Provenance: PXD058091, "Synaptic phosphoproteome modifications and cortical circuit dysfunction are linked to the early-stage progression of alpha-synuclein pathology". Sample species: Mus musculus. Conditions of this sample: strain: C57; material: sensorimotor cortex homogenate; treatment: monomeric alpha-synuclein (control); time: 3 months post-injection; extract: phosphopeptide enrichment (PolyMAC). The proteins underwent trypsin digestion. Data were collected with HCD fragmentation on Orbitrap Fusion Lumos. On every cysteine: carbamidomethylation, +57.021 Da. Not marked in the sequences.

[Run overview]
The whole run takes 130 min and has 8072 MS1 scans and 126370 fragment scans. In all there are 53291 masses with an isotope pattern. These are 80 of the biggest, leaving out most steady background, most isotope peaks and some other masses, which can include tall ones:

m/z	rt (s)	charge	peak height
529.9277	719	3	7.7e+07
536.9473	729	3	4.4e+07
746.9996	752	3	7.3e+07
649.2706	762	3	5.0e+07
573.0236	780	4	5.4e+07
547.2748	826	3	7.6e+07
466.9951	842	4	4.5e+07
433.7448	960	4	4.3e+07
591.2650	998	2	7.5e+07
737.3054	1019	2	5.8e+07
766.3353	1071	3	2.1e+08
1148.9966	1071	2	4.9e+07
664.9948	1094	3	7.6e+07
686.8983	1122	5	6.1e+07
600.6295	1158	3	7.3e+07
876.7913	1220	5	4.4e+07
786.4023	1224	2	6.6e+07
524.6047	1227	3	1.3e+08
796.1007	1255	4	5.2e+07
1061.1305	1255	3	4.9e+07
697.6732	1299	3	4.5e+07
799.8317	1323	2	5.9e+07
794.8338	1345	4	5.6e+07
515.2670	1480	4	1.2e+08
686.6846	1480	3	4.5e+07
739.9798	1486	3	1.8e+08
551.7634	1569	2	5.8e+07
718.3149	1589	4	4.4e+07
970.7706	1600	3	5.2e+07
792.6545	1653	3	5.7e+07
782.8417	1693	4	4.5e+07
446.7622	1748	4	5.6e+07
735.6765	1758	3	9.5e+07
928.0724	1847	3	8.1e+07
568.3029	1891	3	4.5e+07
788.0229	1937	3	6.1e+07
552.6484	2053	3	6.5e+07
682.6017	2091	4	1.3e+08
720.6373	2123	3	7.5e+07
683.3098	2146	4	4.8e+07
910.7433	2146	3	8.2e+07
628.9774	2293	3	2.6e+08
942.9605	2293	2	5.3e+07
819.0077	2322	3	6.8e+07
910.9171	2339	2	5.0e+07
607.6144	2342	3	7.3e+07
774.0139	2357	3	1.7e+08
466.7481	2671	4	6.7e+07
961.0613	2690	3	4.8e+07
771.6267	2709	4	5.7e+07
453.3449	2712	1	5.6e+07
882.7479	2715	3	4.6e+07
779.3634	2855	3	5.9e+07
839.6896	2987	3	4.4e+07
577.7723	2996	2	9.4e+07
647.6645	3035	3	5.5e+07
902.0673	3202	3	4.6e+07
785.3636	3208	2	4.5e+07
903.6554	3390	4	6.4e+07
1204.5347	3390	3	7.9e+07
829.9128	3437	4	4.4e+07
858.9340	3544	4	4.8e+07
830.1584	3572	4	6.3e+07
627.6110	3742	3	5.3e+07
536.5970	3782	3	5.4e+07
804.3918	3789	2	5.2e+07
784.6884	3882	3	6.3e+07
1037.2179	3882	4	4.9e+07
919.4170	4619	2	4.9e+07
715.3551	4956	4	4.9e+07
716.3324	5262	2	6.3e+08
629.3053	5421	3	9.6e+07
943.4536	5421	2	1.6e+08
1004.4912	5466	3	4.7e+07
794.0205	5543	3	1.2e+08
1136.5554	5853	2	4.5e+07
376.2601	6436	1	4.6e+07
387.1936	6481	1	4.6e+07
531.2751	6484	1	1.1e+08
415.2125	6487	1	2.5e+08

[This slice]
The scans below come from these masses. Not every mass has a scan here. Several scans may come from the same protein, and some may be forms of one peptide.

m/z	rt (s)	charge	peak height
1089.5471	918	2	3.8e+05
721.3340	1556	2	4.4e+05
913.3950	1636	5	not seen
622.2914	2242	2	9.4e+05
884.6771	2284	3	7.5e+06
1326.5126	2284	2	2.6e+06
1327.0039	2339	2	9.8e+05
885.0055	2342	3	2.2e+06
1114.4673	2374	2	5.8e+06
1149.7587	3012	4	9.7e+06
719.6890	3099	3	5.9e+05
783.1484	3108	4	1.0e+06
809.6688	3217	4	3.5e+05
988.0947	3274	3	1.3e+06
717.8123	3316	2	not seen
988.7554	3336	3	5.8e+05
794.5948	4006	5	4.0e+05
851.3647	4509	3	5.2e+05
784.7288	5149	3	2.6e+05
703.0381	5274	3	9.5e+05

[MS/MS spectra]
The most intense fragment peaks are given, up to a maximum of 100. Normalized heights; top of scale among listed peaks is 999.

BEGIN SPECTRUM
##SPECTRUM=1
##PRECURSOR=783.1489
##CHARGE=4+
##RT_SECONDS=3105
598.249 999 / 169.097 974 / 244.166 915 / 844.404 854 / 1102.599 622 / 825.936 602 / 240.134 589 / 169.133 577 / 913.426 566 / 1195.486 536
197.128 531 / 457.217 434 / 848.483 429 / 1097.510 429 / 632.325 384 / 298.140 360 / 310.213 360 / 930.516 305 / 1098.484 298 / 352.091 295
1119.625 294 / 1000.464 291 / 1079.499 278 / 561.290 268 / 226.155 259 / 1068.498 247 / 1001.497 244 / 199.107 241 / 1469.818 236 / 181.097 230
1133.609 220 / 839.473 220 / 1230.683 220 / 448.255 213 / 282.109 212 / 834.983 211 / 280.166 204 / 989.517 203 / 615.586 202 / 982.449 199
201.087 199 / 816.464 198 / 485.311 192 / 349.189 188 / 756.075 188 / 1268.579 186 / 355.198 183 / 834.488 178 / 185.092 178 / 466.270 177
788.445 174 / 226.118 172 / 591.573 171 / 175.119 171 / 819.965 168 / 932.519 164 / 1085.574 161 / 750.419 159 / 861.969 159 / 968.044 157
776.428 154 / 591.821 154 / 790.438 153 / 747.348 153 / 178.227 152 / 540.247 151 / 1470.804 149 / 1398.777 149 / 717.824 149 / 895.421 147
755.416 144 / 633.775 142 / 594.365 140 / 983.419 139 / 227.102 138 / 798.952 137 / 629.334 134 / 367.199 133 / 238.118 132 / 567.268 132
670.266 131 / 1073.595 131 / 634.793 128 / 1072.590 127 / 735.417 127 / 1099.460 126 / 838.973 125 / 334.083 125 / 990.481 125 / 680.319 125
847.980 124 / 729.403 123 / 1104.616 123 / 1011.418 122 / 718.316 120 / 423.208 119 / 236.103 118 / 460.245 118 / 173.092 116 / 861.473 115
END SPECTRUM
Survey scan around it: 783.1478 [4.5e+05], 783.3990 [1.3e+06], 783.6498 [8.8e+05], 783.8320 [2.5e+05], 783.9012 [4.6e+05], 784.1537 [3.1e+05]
Match: PVLLNNHSNLKPAPTVPAAPSS[Phospho]PDATSEPK
Confidence: 98%
Not ruled out: -
What each peak is: 169.10 is int. PA, 169.13 is a2, 173.09 is int. AT, 181.10 is int. PT-18, 185.09 is int. PS, 197.13 is b2, 199.11 is int. PT, 226.16 is y2-18, 227.10 is int. EP, 240.13 is int. PAA, 244.17 is y2, 310.21 is b3, 334.08 is int. PSS[Phospho]-18, 352.09 is int. PSS[Phospho], 355.20 is y3-18, 367.20 is int. PAPT, 457.22 is y9-98^2, 460.25 is y4, 561.29 is y5, 598.25 is y11^2, 632.33 is y6, 633.78 is y12^2, 717.82 is y14^2, 747.35 is y7, 788.45 is b7, 790.44 is b15-17^2, 798.95 is b15^2, 839.47 is b16-18^2, 844.40 is y8, 848.48 is b16^2, 913.43 is y9-98, 932.52 is b18^2, 968.04 is b19^2, 989.52 is b9, 1000.46 is y10-98, 1011.42 is y9, 1085.57 is b10-17, 1097.51 is y11-98, 1102.60 is b10, 1195.49 is y11, 1230.68 is b11, 1398.78 is b13

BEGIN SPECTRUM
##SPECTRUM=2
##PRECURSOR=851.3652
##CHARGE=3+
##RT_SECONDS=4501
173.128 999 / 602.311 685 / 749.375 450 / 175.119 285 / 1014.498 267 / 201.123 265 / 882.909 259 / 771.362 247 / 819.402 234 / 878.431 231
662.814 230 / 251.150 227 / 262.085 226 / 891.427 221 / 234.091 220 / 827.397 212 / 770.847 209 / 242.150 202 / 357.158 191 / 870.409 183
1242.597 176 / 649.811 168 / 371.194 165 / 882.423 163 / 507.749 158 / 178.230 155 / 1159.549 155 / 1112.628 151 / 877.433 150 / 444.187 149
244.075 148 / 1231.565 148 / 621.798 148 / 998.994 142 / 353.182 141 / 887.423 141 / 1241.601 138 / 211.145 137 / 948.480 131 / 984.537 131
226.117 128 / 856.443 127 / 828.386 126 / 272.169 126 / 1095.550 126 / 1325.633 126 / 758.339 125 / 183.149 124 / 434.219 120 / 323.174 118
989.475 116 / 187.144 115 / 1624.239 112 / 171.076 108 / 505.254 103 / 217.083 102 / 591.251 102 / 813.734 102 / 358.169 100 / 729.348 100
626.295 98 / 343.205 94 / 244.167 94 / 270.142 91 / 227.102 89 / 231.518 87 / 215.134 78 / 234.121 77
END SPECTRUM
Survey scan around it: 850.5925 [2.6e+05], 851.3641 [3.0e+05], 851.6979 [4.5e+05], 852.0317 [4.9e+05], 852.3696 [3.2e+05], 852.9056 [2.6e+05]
Match: SICTLQITDT[Phospho]TGS[Phospho]HQFPAMQR
Confidence: 25%
Not ruled out: SICTLQIT[Phospho]DTTGS[Phospho]HQFPAMQR (20%); SICT[Phospho]LQITDTTGS[Phospho]HQFPAMQR (15%); SICTLQITDTT[Phospho]GS[Phospho]HQFPAMQR (15%)
These differ only in where the modification sits.
What each peak is, assuming the first: 173.13 is a2, 175.12 is y1, 201.12 is b2, 434.22 is y3, 444.19 is b4-18, 505.25 is y4, 507.75 is y8^2, 591.25 is y9^2, 602.31 is y5, 749.38 is y6, 877.43 is y7, 1014.50 is y8

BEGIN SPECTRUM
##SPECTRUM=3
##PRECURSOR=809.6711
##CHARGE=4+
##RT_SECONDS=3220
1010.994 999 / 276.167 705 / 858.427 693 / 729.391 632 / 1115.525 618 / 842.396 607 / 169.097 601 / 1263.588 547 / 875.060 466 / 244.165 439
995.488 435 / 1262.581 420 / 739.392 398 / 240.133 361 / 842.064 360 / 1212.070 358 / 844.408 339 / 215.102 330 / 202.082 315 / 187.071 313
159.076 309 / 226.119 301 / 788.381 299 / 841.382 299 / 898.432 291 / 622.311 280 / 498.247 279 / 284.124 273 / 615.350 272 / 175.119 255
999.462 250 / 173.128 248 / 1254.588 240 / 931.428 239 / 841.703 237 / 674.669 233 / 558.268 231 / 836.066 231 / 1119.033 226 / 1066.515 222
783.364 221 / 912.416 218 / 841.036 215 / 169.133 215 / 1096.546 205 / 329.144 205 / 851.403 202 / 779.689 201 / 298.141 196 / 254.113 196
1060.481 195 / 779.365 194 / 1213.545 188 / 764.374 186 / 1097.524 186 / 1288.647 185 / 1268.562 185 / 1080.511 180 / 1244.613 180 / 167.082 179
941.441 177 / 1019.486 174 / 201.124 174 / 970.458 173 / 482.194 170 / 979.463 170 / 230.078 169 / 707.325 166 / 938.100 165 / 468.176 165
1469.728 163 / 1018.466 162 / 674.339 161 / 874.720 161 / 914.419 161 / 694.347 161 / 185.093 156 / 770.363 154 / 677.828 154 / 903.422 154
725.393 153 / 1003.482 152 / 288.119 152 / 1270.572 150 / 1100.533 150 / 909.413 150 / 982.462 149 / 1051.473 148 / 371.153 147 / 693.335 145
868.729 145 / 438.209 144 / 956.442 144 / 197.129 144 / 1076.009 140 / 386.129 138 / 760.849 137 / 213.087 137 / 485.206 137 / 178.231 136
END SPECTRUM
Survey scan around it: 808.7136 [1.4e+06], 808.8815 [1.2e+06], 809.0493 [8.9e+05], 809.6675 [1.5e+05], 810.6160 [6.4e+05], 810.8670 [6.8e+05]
Match: ADPVLLNNHSNLKPAPTVPAAPSSPDATSEPK
Confidence: 90%
Not ruled out: -
What each peak is: 159.08 is a2, 187.07 is b2, 244.17 is y2, 284.12 is b3, 558.27 is y11^2, 677.83 is y14^2, 844.41 is y8, 914.42 is y9-17, 931.43 is y9, 1018.47 is y10, 1097.52 is y11-18, 1115.53 is y11, 1288.65 is b12

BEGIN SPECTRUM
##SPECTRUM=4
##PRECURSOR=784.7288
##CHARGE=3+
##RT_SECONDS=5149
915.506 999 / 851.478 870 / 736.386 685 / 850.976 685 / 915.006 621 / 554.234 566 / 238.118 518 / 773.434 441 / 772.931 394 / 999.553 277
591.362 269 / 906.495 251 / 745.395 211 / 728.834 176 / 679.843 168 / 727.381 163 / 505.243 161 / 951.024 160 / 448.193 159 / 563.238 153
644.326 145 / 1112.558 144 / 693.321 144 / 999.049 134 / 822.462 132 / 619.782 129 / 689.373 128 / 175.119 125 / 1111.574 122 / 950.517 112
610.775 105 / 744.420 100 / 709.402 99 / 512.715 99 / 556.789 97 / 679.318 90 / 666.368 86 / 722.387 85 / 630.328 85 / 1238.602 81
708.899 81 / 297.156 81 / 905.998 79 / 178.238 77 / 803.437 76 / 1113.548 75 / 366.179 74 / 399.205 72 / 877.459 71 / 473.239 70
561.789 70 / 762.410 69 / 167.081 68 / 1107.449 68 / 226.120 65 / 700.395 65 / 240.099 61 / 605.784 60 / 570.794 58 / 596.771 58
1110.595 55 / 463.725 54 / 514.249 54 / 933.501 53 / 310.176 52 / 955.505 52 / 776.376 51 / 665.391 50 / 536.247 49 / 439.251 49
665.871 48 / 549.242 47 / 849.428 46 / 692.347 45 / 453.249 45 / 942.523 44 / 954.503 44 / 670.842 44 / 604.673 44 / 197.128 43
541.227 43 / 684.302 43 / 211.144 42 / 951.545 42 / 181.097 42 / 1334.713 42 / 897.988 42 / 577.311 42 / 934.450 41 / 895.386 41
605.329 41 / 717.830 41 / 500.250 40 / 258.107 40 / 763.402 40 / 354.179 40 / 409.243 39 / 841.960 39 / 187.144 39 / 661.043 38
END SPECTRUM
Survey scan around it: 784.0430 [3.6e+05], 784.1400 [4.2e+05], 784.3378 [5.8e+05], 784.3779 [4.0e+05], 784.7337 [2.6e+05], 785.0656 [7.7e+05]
Match: TSS[Phospho]PAQGVGASVSALRPDLGFVR
Confidence: 50%
Not ruled out: TS[Phospho]SPAQGVGASVSALRPDLGFVR (25%); T[Phospho]SSPAQGVGASVSALRPDLGFVR (25%)
These differ only in where the modification sits.
What each peak is, assuming the first: 175.12 is y1, 258.11 is b3-98, 297.16 is int. PAQ, 354.18 is int. PAQG, 453.25 is int. PAQGV, 591.36 is y5, 665.39 is y12^2, 666.37 is y20^3, 708.90 is y13^2, 709.40 is y13^2 iso1, 744.42 is y14^2, 772.93 is y15^2, 773.43 is y15^2 iso1, 803.44 is y7, 822.46 is y16^2, 850.98 is y17^2, 851.48 is y17^2 iso1, 906.00 is y18-18^2, 906.50 is y18-17^2, 915.01 is y18^2, 915.51 is y18^2 iso1, 942.52 is y8-17, 950.52 is y19^2, 951.02 is y19^2 iso1, 999.05 is y20^2, 999.55 is y20^2 iso1

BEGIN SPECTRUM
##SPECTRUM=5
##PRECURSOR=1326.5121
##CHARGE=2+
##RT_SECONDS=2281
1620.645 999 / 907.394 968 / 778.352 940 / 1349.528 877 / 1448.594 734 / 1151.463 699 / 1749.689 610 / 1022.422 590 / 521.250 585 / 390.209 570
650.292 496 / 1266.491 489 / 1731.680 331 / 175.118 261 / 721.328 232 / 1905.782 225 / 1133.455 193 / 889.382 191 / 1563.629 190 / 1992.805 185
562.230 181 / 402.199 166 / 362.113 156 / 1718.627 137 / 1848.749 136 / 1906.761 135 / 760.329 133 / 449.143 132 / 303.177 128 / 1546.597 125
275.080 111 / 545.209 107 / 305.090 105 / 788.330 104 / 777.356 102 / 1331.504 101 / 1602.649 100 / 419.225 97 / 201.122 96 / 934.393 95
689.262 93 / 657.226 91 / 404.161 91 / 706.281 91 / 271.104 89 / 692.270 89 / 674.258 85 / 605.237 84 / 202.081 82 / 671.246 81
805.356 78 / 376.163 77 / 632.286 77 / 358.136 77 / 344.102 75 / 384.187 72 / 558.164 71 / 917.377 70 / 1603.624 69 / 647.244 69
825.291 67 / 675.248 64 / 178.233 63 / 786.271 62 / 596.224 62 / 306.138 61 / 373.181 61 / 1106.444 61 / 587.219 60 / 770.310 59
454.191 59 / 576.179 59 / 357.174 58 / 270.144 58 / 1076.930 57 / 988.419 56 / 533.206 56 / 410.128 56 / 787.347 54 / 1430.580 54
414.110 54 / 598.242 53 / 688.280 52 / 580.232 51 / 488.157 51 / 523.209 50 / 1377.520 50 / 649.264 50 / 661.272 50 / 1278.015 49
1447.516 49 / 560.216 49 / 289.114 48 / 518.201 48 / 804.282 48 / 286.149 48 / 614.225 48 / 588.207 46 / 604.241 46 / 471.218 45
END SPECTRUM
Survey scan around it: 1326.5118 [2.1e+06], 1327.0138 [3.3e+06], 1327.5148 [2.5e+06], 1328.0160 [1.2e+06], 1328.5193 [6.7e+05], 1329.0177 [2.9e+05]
Match: LSSNCSGVEGDVT[Phospho]DEDEGAEMSQR
Confidence: 99%
Not ruled out: -
What each peak is: 175.12 is y1, 201.12 is b2, 202.08 is int. SN, 270.14 is b3-18, 271.10 is int. SSN-18, 275.08 is int. NC, 286.15 is y2-17, 289.11 is int. SSN, 303.18 is y2, 305.09 is int. CSG, 344.10 is int. SNC-18, 362.11 is int. SNC, 373.18 is y3-17, 384.19 is b4-18, 390.21 is y3, 402.20 is b4, 404.16 is int. CSGV, 449.14 is int. SSNC, 521.25 is y4, 545.21 is b5-17, 562.23 is b5, 632.29 is y5-18, 649.26 is b6, 650.29 is y5, 688.28 is b7-18, 689.26 is b7-17, 706.28 is b7, 721.33 is y6, 777.36 is a8, 778.35 is y7, 787.35 is b8-18, 788.33 is b8-17, 805.36 is b8, 889.38 is y8-18, 907.39 is y8, 917.38 is b9-17, 934.39 is b9, 1022.42 is y9, 1076.93 is y20-98^2, 1106.44 is b11, 1133.46 is y10-18, 1151.46 is y10, 1266.49 is y11, 1349.53 is y12-98, 1447.52 is y12, 1448.59 is y13-98, 1563.63 is y14-98, 1620.65 is y15-98, 1718.63 is y15, 1749.69 is y16-98, 1848.75 is y17-98, 1905.78 is y18-98, 1992.81 is y19-98

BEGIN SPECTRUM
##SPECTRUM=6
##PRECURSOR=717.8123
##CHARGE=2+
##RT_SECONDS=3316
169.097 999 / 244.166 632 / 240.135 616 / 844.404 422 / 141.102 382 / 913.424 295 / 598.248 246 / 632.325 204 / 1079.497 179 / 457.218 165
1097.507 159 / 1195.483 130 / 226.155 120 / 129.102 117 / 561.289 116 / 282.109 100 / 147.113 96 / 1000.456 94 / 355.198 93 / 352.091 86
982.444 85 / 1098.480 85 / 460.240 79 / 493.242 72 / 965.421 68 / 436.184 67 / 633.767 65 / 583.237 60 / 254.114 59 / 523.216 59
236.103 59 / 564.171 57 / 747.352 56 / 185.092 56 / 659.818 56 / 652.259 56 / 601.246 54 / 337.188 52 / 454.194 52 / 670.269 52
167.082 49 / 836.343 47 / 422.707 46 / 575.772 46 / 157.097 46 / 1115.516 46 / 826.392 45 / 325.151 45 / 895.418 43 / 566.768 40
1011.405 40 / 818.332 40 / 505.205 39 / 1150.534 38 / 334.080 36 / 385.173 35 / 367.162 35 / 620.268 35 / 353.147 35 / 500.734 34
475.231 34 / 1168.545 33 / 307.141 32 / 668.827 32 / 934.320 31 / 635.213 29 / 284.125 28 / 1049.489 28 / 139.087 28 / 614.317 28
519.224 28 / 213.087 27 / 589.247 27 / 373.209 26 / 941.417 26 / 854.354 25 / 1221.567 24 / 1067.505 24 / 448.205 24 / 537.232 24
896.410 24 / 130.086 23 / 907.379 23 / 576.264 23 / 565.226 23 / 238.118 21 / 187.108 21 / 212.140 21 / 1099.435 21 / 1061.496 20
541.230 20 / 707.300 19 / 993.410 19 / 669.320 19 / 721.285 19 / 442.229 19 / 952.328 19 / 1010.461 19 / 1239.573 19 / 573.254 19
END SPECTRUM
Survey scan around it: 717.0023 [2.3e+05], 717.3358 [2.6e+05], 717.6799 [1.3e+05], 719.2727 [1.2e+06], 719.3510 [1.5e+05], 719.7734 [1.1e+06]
Against scan 1, the neutral mass is about 1694.96 Da lighter. Shared peaks include scan 1's y5, y6, y7, y8, y9, y11, y11^2 and y12^2.
Match: PAAPSS[Phospho]PDATSEPK
Confidence: 99%
Not ruled out: -
What each peak is: 129.10 is y1-18, 130.09 is y1-17, 141.10 is a2, 147.11 is y1, 157.10 is int. PS-28, 167.08 is int. PS-18, 169.10 is b2, 185.09 is int. PS, 212.14 is a3, 213.09 is int. PD, 226.16 is y2-18, 240.14 is b3, 244.17 is y2, 284.13 is int. PDA, 334.08 is int. PSS[Phospho]-18, 337.19 is b4, 352.09 is int. PSS[Phospho], 355.20 is y3-18, 373.21 is y3, 385.17 is int. PDAT, 422.71 is y8^2, 442.23 is y4-18, 457.22 is y9-98^2, 460.24 is y4, 493.24 is b6-98, 500.73 is y10-98^2, 561.29 is y5, 564.17 is int. PSS[Phospho]PD, 589.25 is y11-18^2, 598.25 is y11^2, 601.25 is int. PDATSE, 614.32 is y6-18, 632.33 is y6, 633.77 is y12^2, 635.21 is int. PSS[Phospho]PDA, 668.83 is prec-98^2, 747.35 is y7, 826.39 is y8-18, 844.40 is y8, 913.42 is y9-98, 1000.46 is y10-98, 1011.41 is y9, 1097.51 is y11-98, 1168.55 is y12-98, 1195.48 is y11

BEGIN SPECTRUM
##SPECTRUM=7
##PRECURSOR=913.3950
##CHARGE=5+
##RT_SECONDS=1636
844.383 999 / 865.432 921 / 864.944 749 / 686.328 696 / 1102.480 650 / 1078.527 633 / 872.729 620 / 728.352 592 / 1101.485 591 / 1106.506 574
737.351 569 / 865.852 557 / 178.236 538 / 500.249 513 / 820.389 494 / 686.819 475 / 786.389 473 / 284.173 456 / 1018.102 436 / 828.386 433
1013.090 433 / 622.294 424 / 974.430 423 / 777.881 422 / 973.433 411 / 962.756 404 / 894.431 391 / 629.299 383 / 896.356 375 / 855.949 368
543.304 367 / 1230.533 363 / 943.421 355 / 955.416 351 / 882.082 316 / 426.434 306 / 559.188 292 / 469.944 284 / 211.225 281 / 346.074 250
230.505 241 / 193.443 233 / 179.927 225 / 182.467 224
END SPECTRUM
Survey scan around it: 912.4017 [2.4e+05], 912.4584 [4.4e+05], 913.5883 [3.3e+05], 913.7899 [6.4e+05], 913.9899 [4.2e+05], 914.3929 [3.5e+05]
Match: RQSGLYDGQTHQTVTNCAQDRES[Phospho]PDGSYTEEQSQESEHK
Confidence: 55%
Not ruled out: RQSGLYDGQTHQTVTNCAQDRESPDGS[Phospho]YTEEQSQESEHK (10%); RQSGLYDGQTHQTVT[Phospho]NCAQDRESPDGSYTEEQSQESEHK (10%); RQSGLYDGQTHQTVTNCAQDRESPDGSY[Phospho]TEEQSQESEHK (5%)
These differ only in where the modification sits.
What each peak is, assuming the first: 284.17 is y2, 500.25 is y4, 622.29 is b11^2, 629.30 is y5, 686.33 is b12^2, 777.88 is b14-17^2, 786.39 is b14^2, 820.39 is b7, 828.39 is b15-17^2, 844.38 is y7, 955.42 is y8-17, 1078.53 is a10, 1101.49 is y9, 1102.48 is y9 iso1, 1106.51 is b10, 1230.53 is y10

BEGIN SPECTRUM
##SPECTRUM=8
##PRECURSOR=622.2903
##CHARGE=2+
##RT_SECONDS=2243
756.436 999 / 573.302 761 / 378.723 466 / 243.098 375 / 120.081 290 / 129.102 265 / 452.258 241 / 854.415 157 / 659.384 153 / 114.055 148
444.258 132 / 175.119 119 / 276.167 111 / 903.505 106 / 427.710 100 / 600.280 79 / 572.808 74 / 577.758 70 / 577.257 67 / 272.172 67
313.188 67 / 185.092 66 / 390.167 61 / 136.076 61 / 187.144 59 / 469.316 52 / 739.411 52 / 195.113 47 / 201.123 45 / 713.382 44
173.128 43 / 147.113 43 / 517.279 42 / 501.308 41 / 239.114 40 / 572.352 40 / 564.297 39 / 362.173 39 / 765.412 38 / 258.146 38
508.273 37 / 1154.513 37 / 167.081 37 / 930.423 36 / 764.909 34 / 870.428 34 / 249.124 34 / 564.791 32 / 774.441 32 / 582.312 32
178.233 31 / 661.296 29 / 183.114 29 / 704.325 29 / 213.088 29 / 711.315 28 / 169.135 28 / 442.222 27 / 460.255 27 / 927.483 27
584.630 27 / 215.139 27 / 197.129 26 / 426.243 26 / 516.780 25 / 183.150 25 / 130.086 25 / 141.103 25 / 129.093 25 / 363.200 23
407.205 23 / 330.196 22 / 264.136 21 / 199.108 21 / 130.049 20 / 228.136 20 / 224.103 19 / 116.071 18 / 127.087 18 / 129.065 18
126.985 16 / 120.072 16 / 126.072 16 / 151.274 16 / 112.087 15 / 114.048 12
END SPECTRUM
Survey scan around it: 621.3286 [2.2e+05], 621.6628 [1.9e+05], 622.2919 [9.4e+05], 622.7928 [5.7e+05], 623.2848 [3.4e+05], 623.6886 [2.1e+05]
Match: [Acetyl]-AEFPSKVS[Phospho]TR
Confidence: 90%
Not ruled out: [Acetyl]-AEFPS[Phospho]KVSTR (5%)
These differ only in where the modification sits.
What each peak is, assuming the first: 112.09 is immonium R-17, 114.06 is b1, 120.08 is immonium F, 167.08 is int. PS-18, 175.12 is y1, 185.09 is int. PS, 243.10 is b2, 276.17 is y2, 313.19 is int. PSK, 330.20 is y6-98^2, 362.17 is a3, 378.72 is y7-98^2, 390.17 is b3, 427.71 is y7^2, 444.26 is y4-98, 452.26 is y8-98^2, 460.26 is int. FPSK, 516.78 is y9-98^2, 572.35 is y5-98, 573.30 is prec-98^2, 659.38 is y6-98, 756.44 is y7-98, 854.42 is y7, 903.51 is y8-98

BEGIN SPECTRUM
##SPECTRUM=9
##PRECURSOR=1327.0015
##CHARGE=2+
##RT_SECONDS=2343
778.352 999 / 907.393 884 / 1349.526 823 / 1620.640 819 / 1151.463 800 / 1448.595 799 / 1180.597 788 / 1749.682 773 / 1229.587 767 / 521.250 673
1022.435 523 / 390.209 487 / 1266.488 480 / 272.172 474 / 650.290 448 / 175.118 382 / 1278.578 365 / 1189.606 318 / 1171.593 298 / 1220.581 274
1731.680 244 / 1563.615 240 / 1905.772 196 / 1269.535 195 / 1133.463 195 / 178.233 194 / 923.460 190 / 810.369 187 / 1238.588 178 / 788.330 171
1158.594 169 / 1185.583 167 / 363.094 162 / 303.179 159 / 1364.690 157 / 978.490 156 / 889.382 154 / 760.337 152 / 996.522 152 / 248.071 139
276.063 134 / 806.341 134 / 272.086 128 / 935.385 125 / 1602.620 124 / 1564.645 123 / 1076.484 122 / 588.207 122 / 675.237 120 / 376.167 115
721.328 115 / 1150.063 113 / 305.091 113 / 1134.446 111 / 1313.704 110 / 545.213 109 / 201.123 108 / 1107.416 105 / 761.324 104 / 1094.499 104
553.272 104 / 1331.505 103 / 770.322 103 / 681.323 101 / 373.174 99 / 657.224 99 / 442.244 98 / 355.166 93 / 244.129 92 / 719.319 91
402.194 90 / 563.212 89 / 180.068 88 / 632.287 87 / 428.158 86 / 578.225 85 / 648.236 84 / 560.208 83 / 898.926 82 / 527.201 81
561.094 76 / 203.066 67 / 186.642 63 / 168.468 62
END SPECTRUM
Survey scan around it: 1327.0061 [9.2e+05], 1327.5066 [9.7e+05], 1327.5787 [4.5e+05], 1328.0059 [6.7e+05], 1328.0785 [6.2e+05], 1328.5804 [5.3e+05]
Match: LSSNCSGVEGDVT[Phospho]DEDEGAEMSQR isolated at M+1
Confidence: 90%
Not ruled out: -
What each peak is: 175.12 is y1, 201.12 is b2, 244.13 is int. SGV, 248.07 is int. CS, 303.18 is y2, 305.09 is int. CSG, 373.17 is int. SGVE, 390.21 is y3, 402.19 is b4, 521.25 is y4, 632.29 is y5-18, 650.29 is y5, 721.33 is y6, 760.34 is y7-18, 761.32 is y7-17, 778.35 is y7, 788.33 is b8-17, 889.38 is y8-18, 907.39 is y8, 1133.46 is y10-18, 1134.45 is y10-17, 1151.46 is y10, 1266.49 is y11, 1349.53 is y12-98, 1448.60 is y13-98, 1563.62 is y14-98, 1620.64 is y15-98, 1749.68 is y16-98, 1905.77 is y18-98

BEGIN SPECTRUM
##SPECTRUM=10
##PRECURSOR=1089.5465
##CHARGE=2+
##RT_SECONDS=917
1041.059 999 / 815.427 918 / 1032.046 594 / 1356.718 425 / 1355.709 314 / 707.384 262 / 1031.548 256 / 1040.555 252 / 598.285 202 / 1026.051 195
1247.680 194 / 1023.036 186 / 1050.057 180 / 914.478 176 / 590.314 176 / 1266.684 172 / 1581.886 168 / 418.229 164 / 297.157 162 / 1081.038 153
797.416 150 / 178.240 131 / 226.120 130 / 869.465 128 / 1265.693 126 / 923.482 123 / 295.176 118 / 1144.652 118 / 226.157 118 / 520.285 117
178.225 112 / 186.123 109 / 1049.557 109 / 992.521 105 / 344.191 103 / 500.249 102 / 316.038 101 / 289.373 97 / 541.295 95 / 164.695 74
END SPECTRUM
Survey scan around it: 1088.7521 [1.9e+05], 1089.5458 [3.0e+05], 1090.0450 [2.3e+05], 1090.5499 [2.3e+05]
Match: GKSASS[Phospho]PKPDTKVPQATAEAK
Confidence: 55%
Not ruled out: GKSAS[Phospho]SPKPDTKVPQATAEAK (30%)
These differ only in where the modification sits.
What each peak is, assuming the first: 186.12 is b2, 344.19 is b4, 418.23 is y4, 500.25 is b6-98, 541.30 is int. PDTKV, 590.31 is y6, 797.42 is y8-18, 815.43 is y8, 914.48 is y9, 1040.56 is prec-98^2, 1081.04 is prec-17^2, 1265.69 is b13-98, 1355.71 is y13, 1356.72 is y13 iso1

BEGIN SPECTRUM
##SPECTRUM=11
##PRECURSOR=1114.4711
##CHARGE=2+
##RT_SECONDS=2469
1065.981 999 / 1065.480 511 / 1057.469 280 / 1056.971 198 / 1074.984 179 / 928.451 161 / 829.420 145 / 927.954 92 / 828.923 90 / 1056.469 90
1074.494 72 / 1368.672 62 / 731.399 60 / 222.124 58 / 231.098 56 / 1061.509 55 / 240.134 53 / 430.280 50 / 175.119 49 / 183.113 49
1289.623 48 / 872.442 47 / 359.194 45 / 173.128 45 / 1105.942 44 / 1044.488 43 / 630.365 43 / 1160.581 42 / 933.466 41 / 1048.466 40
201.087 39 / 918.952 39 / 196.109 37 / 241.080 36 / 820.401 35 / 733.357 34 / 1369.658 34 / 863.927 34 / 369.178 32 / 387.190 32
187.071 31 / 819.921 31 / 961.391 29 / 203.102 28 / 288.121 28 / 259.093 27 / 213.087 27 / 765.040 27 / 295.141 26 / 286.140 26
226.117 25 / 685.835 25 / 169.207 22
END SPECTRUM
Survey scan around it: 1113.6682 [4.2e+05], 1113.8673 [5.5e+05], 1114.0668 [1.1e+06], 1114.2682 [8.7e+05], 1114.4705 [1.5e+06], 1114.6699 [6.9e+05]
Match: CDES[Phospho]PNREVQSSEAEALAR
Confidence: 99%
Not ruled out: -
What each peak is: 175.12 is y1, 288.12 is int. SEA, 430.28 is y4, 630.37 is y6, 819.92 is y15-18^2, 820.40 is y15-17^2, 828.92 is y15^2, 829.42 is y8-17, 927.95 is y17-98^2, 928.45 is y17-98^2 iso1, 933.47 is y9, 1044.49 is y10-17, 1061.51 is y10, 1065.48 is prec-98^2, 1065.98 is prec-98^2 iso1, 1105.94 is prec-17^2, 1160.58 is y11, 1289.62 is y12

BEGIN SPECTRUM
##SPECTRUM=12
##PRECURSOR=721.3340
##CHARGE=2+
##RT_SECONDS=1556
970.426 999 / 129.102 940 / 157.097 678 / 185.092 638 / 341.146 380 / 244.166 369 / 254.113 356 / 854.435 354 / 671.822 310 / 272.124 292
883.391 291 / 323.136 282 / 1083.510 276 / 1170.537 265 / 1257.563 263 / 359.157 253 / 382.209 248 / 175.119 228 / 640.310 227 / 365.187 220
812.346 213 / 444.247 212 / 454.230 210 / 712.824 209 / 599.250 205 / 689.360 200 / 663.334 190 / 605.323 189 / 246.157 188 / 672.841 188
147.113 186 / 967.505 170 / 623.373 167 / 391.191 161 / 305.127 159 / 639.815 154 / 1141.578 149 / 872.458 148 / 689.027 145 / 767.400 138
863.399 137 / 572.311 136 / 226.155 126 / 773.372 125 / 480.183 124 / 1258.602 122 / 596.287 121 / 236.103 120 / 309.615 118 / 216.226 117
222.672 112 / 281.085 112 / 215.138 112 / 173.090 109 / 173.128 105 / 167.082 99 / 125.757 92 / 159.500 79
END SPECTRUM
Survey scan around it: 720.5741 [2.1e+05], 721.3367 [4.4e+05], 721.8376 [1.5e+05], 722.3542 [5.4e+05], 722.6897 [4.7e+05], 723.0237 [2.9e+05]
Match: SPSSLSANVTSS[Phospho]PK
Confidence: 80%
Not ruled out: SPSSLSANVTS[Phospho]SPK (10%); SPSSLSANVT[Phospho]SSPK (5%)
These differ only in where the modification sits.
What each peak is, assuming the first: 129.10 is y1-18, 147.11 is y1, 157.10 is a2, 167.08 is b2-18, 185.09 is b2, 226.16 is y2-18, 244.17 is y2, 254.11 is b3-18, 272.12 is b3, 341.15 is b4-18, 359.16 is b4, 454.23 is b5-18, 480.18 is y4-18, 599.25 is y5, 712.82 is prec-17^2, 812.35 is y7, 883.39 is y8, 970.43 is y9, 1083.51 is y10, 1170.54 is y11, 1257.56 is y12

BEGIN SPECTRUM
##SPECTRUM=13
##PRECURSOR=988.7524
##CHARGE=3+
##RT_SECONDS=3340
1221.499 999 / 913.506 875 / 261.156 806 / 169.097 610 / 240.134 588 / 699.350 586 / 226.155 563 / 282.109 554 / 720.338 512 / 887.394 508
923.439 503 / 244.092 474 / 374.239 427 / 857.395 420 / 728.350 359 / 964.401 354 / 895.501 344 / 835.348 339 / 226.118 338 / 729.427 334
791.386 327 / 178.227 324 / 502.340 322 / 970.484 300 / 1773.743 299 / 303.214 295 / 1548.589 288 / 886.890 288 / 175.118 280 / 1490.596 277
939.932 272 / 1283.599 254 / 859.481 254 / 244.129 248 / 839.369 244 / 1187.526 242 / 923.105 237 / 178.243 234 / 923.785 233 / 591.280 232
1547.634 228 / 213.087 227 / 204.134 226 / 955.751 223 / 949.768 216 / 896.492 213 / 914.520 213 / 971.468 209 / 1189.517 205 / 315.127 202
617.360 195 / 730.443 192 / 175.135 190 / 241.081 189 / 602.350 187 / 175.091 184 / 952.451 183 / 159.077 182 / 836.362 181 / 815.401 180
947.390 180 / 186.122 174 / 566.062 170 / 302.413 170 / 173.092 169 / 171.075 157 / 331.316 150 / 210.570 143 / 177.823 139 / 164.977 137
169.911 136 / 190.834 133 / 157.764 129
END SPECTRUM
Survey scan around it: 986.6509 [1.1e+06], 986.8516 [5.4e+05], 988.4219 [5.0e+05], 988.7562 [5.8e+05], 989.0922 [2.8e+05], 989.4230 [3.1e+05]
Match: GDAAGDKLELS[Phospho]EDSPN[Deamidated]S[Phospho]EQELDKIGGK isolated at M+1
Confidence: 70%
Not ruled out: GDAAGDKLELS[Phospho]EDSPNS[Phospho]EQ[Deamidated]ELDKIGGK isolated at M+1 (10%)
What each peak is, assuming the first: 186.12 is y2-18, 204.13 is y2, 244.09 is b3, 244.13 is y3-17, 261.16 is y3, 315.13 is b4, 374.24 is y4, 502.34 is y5, 617.36 is y6, 699.35 is y13-98^2, 728.35 is b8, 730.44 is y7, 857.40 is b9, 859.48 is y8, 955.75 is prec-98^3, 970.48 is b10, 1283.60 is y11, 1547.63 is b15-18, 1548.59 is b15-17

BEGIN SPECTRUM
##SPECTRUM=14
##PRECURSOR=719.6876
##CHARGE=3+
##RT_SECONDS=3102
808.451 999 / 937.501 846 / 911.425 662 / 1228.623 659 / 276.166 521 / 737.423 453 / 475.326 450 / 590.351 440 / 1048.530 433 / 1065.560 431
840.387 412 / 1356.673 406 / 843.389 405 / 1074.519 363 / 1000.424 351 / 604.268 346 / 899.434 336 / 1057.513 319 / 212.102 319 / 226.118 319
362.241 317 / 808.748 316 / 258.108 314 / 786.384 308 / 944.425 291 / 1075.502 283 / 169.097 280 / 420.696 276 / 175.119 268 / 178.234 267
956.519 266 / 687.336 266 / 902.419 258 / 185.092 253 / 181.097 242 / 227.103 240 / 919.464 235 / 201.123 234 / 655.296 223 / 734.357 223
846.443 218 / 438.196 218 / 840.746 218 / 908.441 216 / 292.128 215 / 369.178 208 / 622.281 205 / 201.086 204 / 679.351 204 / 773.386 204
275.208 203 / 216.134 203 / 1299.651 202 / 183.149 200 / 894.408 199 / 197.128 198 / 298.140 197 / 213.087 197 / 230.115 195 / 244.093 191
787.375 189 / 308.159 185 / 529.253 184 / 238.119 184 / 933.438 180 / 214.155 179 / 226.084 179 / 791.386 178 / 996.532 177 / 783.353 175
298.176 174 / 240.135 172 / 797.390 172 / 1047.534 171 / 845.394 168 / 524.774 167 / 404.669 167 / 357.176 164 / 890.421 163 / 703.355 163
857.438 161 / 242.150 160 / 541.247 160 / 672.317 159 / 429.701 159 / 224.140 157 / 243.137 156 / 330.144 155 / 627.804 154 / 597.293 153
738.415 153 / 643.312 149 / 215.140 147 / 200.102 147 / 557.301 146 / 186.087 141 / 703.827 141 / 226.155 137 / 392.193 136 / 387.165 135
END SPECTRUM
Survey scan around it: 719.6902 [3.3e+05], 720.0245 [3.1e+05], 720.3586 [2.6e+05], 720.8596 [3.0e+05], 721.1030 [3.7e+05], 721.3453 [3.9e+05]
Match: QTIENSQGAYQEAFDISKK
Confidence: 99%
Not ruled out: -
What each peak is: 212.10 is b2-18, 213.09 is b2-17, 230.12 is b2, 275.21 is y2, 292.13 is int. GAY, 330.14 is int. NSQ, 357.18 is int. IEN, 362.24 is y3, 387.17 is int. NSQG, 475.33 is y4, 524.77 is y9-17^2, 590.35 is y5, 655.30 is b6-18, 734.36 is y13-17^2, 737.42 is y6, 783.35 is b7-18, 786.38 is y14^2, 808.45 is y7, 840.39 is b8-18, 899.43 is y16-17^2, 911.43 is b9-18, 937.50 is y8, 1047.53 is y9-18, 1048.53 is y9-17, 1065.56 is y9, 1228.62 is y10, 1299.65 is y11, 1356.67 is y12

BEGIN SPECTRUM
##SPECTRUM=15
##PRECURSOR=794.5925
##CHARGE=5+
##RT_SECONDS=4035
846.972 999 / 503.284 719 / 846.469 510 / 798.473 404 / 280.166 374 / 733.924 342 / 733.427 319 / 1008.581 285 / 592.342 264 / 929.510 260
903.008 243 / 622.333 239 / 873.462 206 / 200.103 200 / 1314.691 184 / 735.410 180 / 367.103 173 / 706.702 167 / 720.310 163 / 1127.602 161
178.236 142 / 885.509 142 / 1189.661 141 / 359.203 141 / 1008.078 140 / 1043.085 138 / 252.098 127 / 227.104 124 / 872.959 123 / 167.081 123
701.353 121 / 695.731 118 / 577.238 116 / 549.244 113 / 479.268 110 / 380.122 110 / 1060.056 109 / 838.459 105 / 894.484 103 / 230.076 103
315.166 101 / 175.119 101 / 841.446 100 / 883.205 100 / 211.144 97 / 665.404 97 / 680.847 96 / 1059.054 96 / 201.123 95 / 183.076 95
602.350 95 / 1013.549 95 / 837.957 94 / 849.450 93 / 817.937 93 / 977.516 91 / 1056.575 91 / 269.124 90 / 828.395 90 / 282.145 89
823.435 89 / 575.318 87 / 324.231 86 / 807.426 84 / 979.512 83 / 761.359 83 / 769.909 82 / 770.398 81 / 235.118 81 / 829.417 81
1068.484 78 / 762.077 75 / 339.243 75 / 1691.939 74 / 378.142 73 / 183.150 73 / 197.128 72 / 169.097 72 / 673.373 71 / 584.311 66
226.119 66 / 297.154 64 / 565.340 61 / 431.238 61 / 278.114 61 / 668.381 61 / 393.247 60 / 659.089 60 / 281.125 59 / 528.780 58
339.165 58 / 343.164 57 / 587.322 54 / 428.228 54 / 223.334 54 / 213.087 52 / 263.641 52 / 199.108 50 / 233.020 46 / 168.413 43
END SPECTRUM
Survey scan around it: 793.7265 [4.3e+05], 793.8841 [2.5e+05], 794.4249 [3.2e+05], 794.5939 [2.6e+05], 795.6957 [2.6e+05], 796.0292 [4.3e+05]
Match: GDGLVAPRPGSVAHPPHVIPNS[Phospho]PPSTPVPHSLPPS[Phospho]PSR isolated at M+1
Confidence: 80%
Not ruled out: GDGLVAPRPGSVAHPPHVIPNSPPST[Phospho]PVPHSLPPS[Phospho]PSR isolated at M+1 (5%)
These differ only in where the modification sits.
What each peak is, assuming the first: 175.12 is y1, 230.08 is b3, 315.17 is a4, 343.16 is b4, 359.20 is y3, 428.23 is y4-98, 528.78 is y10-98^2, 622.33 is y6-98, 720.31 is y6, 735.41 is y7-98, 761.36 is y14-17^2, 817.94 is y16-98^2, 823.44 is b17^2, 872.96 is b18^2, 873.46 is b18^2 iso1, 929.51 is b19^2, 1056.58 is y10-98, 1314.69 is b14

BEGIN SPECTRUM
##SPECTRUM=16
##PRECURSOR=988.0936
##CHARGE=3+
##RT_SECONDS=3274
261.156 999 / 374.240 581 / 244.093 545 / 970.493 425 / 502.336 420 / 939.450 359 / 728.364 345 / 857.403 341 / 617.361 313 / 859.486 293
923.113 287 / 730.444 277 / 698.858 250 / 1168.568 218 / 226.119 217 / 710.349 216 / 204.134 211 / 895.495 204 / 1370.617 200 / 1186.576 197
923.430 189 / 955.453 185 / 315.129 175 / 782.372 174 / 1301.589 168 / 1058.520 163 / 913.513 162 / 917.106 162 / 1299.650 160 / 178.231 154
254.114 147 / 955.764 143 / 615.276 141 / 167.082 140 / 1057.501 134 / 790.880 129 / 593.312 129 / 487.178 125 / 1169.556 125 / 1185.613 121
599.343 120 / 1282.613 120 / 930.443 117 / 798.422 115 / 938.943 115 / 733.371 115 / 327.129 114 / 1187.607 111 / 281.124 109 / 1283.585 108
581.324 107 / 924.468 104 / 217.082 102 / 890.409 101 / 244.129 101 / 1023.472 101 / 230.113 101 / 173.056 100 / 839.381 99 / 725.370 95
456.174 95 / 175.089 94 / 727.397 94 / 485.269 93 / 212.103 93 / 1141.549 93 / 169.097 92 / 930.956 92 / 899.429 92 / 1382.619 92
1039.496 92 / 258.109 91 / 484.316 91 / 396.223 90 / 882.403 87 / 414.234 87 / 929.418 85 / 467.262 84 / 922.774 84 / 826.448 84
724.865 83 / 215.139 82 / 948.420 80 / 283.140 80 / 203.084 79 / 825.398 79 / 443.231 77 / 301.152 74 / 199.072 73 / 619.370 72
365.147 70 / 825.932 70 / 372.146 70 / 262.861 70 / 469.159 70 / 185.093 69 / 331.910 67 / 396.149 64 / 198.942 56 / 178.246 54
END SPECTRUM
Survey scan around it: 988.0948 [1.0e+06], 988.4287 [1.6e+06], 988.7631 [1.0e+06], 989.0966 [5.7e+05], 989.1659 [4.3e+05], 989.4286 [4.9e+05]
Match: GDAAGDKLELSEDS[Phospho]PNS[Phospho]EQELDKIGGK
Confidence: 98%
Not ruled out: -
What each peak is: 173.06 is b2, 199.07 is int. SE-18, 204.13 is y2, 212.10 is int. PN, 217.08 is int. SE, 230.11 is int. EQ-28, 244.09 is b3, 244.13 is y3-17, 258.11 is int. EQ, 261.16 is y3, 301.15 is int. GDK, 315.13 is b4, 372.15 is b5, 374.24 is y4, 414.23 is int. GDKL, 469.16 is b6-18, 484.32 is int. KLEL, 485.27 is y9-18^2, 487.18 is b6, 502.34 is y5, 593.31 is y11-98^2, 599.34 is y6-18, 615.28 is b7, 617.36 is y6, 698.86 is y13-98^2, 710.35 is b8-18, 728.36 is b8, 730.44 is y7, 839.38 is b9-18, 857.40 is b9, 859.49 is y8, 970.49 is b10, 1039.50 is b11-18, 1057.50 is b11, 1185.61 is y11-98, 1186.58 is b12, 1283.59 is y11, 1299.65 is y12-98, 1301.59 is b13, 1370.62 is b14-98

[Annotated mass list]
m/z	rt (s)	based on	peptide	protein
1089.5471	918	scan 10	GKSASS[Phospho]PKPDTKVPQATAEAK (site uncertain)	Cend1
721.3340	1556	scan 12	SPSSLSANVTSS[Phospho]PK (site uncertain)	Usp32
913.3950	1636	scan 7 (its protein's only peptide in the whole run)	RQSGLYDGQTHQTVTNCAQDRES[Phospho]PDGSYTEEQSQESEHK (site uncertain)	Fnbp1 (rests on one peptide)
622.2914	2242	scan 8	[Acetyl]-AEFPSKVS[Phospho]TR (site uncertain)	Pllp
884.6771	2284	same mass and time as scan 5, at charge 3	LSSNCSGVEGDVT[Phospho]DEDEGAEMSQR	Plcl2
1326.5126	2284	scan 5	LSSNCSGVEGDVT[Phospho]DEDEGAEMSQR	Plcl2
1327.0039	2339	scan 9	LSSNCSGVEGDVT[Phospho]DEDEGAEMSQR isolated at M+1	Plcl2
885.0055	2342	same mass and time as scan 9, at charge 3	LSSNCSGVEGDVT[Phospho]DEDEGAEMSQR isolated at M+1	Plcl2
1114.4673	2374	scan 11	CDES[Phospho]PNREVQSSEAEALAR	Diras2
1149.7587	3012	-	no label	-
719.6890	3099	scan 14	QTIENSQGAYQEAFDISKK	Ywhaq
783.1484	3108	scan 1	PVLLNNHSNLKPAPTVPAAPSS[Phospho]PDATSEPK	Cend1
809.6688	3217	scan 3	ADPVLLNNHSNLKPAPTVPAAPSSPDATSEPK	Cend1
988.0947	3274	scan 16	GDAAGDKLELSEDS[Phospho]PNS[Phospho]EQELDKIGGK	Skt
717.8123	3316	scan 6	PAAPSS[Phospho]PDATSEPK	Cend1
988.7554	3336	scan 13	GDAAGDKLELS[Phospho]EDSPN[Deamidated]S[Phospho]EQELDKIGGK isolated at M+1 (uncertain)	Skt, if the peptide is right
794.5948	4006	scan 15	GDGLVAPRPGSVAHPPHVIPNS[Phospho]PPSTPVPHSLPPS[Phospho]PSR isolated at M+1 (site uncertain)	Skt
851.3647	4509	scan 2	SICTLQITDT[Phospho]TGS[Phospho]HQFPAMQR (only a guess)	Diras2, if the peptide is right
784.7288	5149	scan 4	TSS[Phospho]PAQGVGASVSALRPDLGFVR (site uncertain)	Pllp
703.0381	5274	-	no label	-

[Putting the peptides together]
- Scans 1, 3, 6 and 10: 4 peptides of Cell cycle exit and neuronal differentiation protein 1 (Cend1, Q9JKC6). These scans cover residues 5-25 and 67-98 of its 149 residues.
- Scans 4 and 8: 2 peptides of Plasmolipin (Pllp, Q9DCU2). These scans cover residues 2-34 of its 182 residues.
- Scans 15 and 16: 2 peptides of Sickle tail protein (Skt, A2AQ25). These scans cover residues 292-329 and 1022-1048 of its 1946 residues. Scan 13 may belong here too.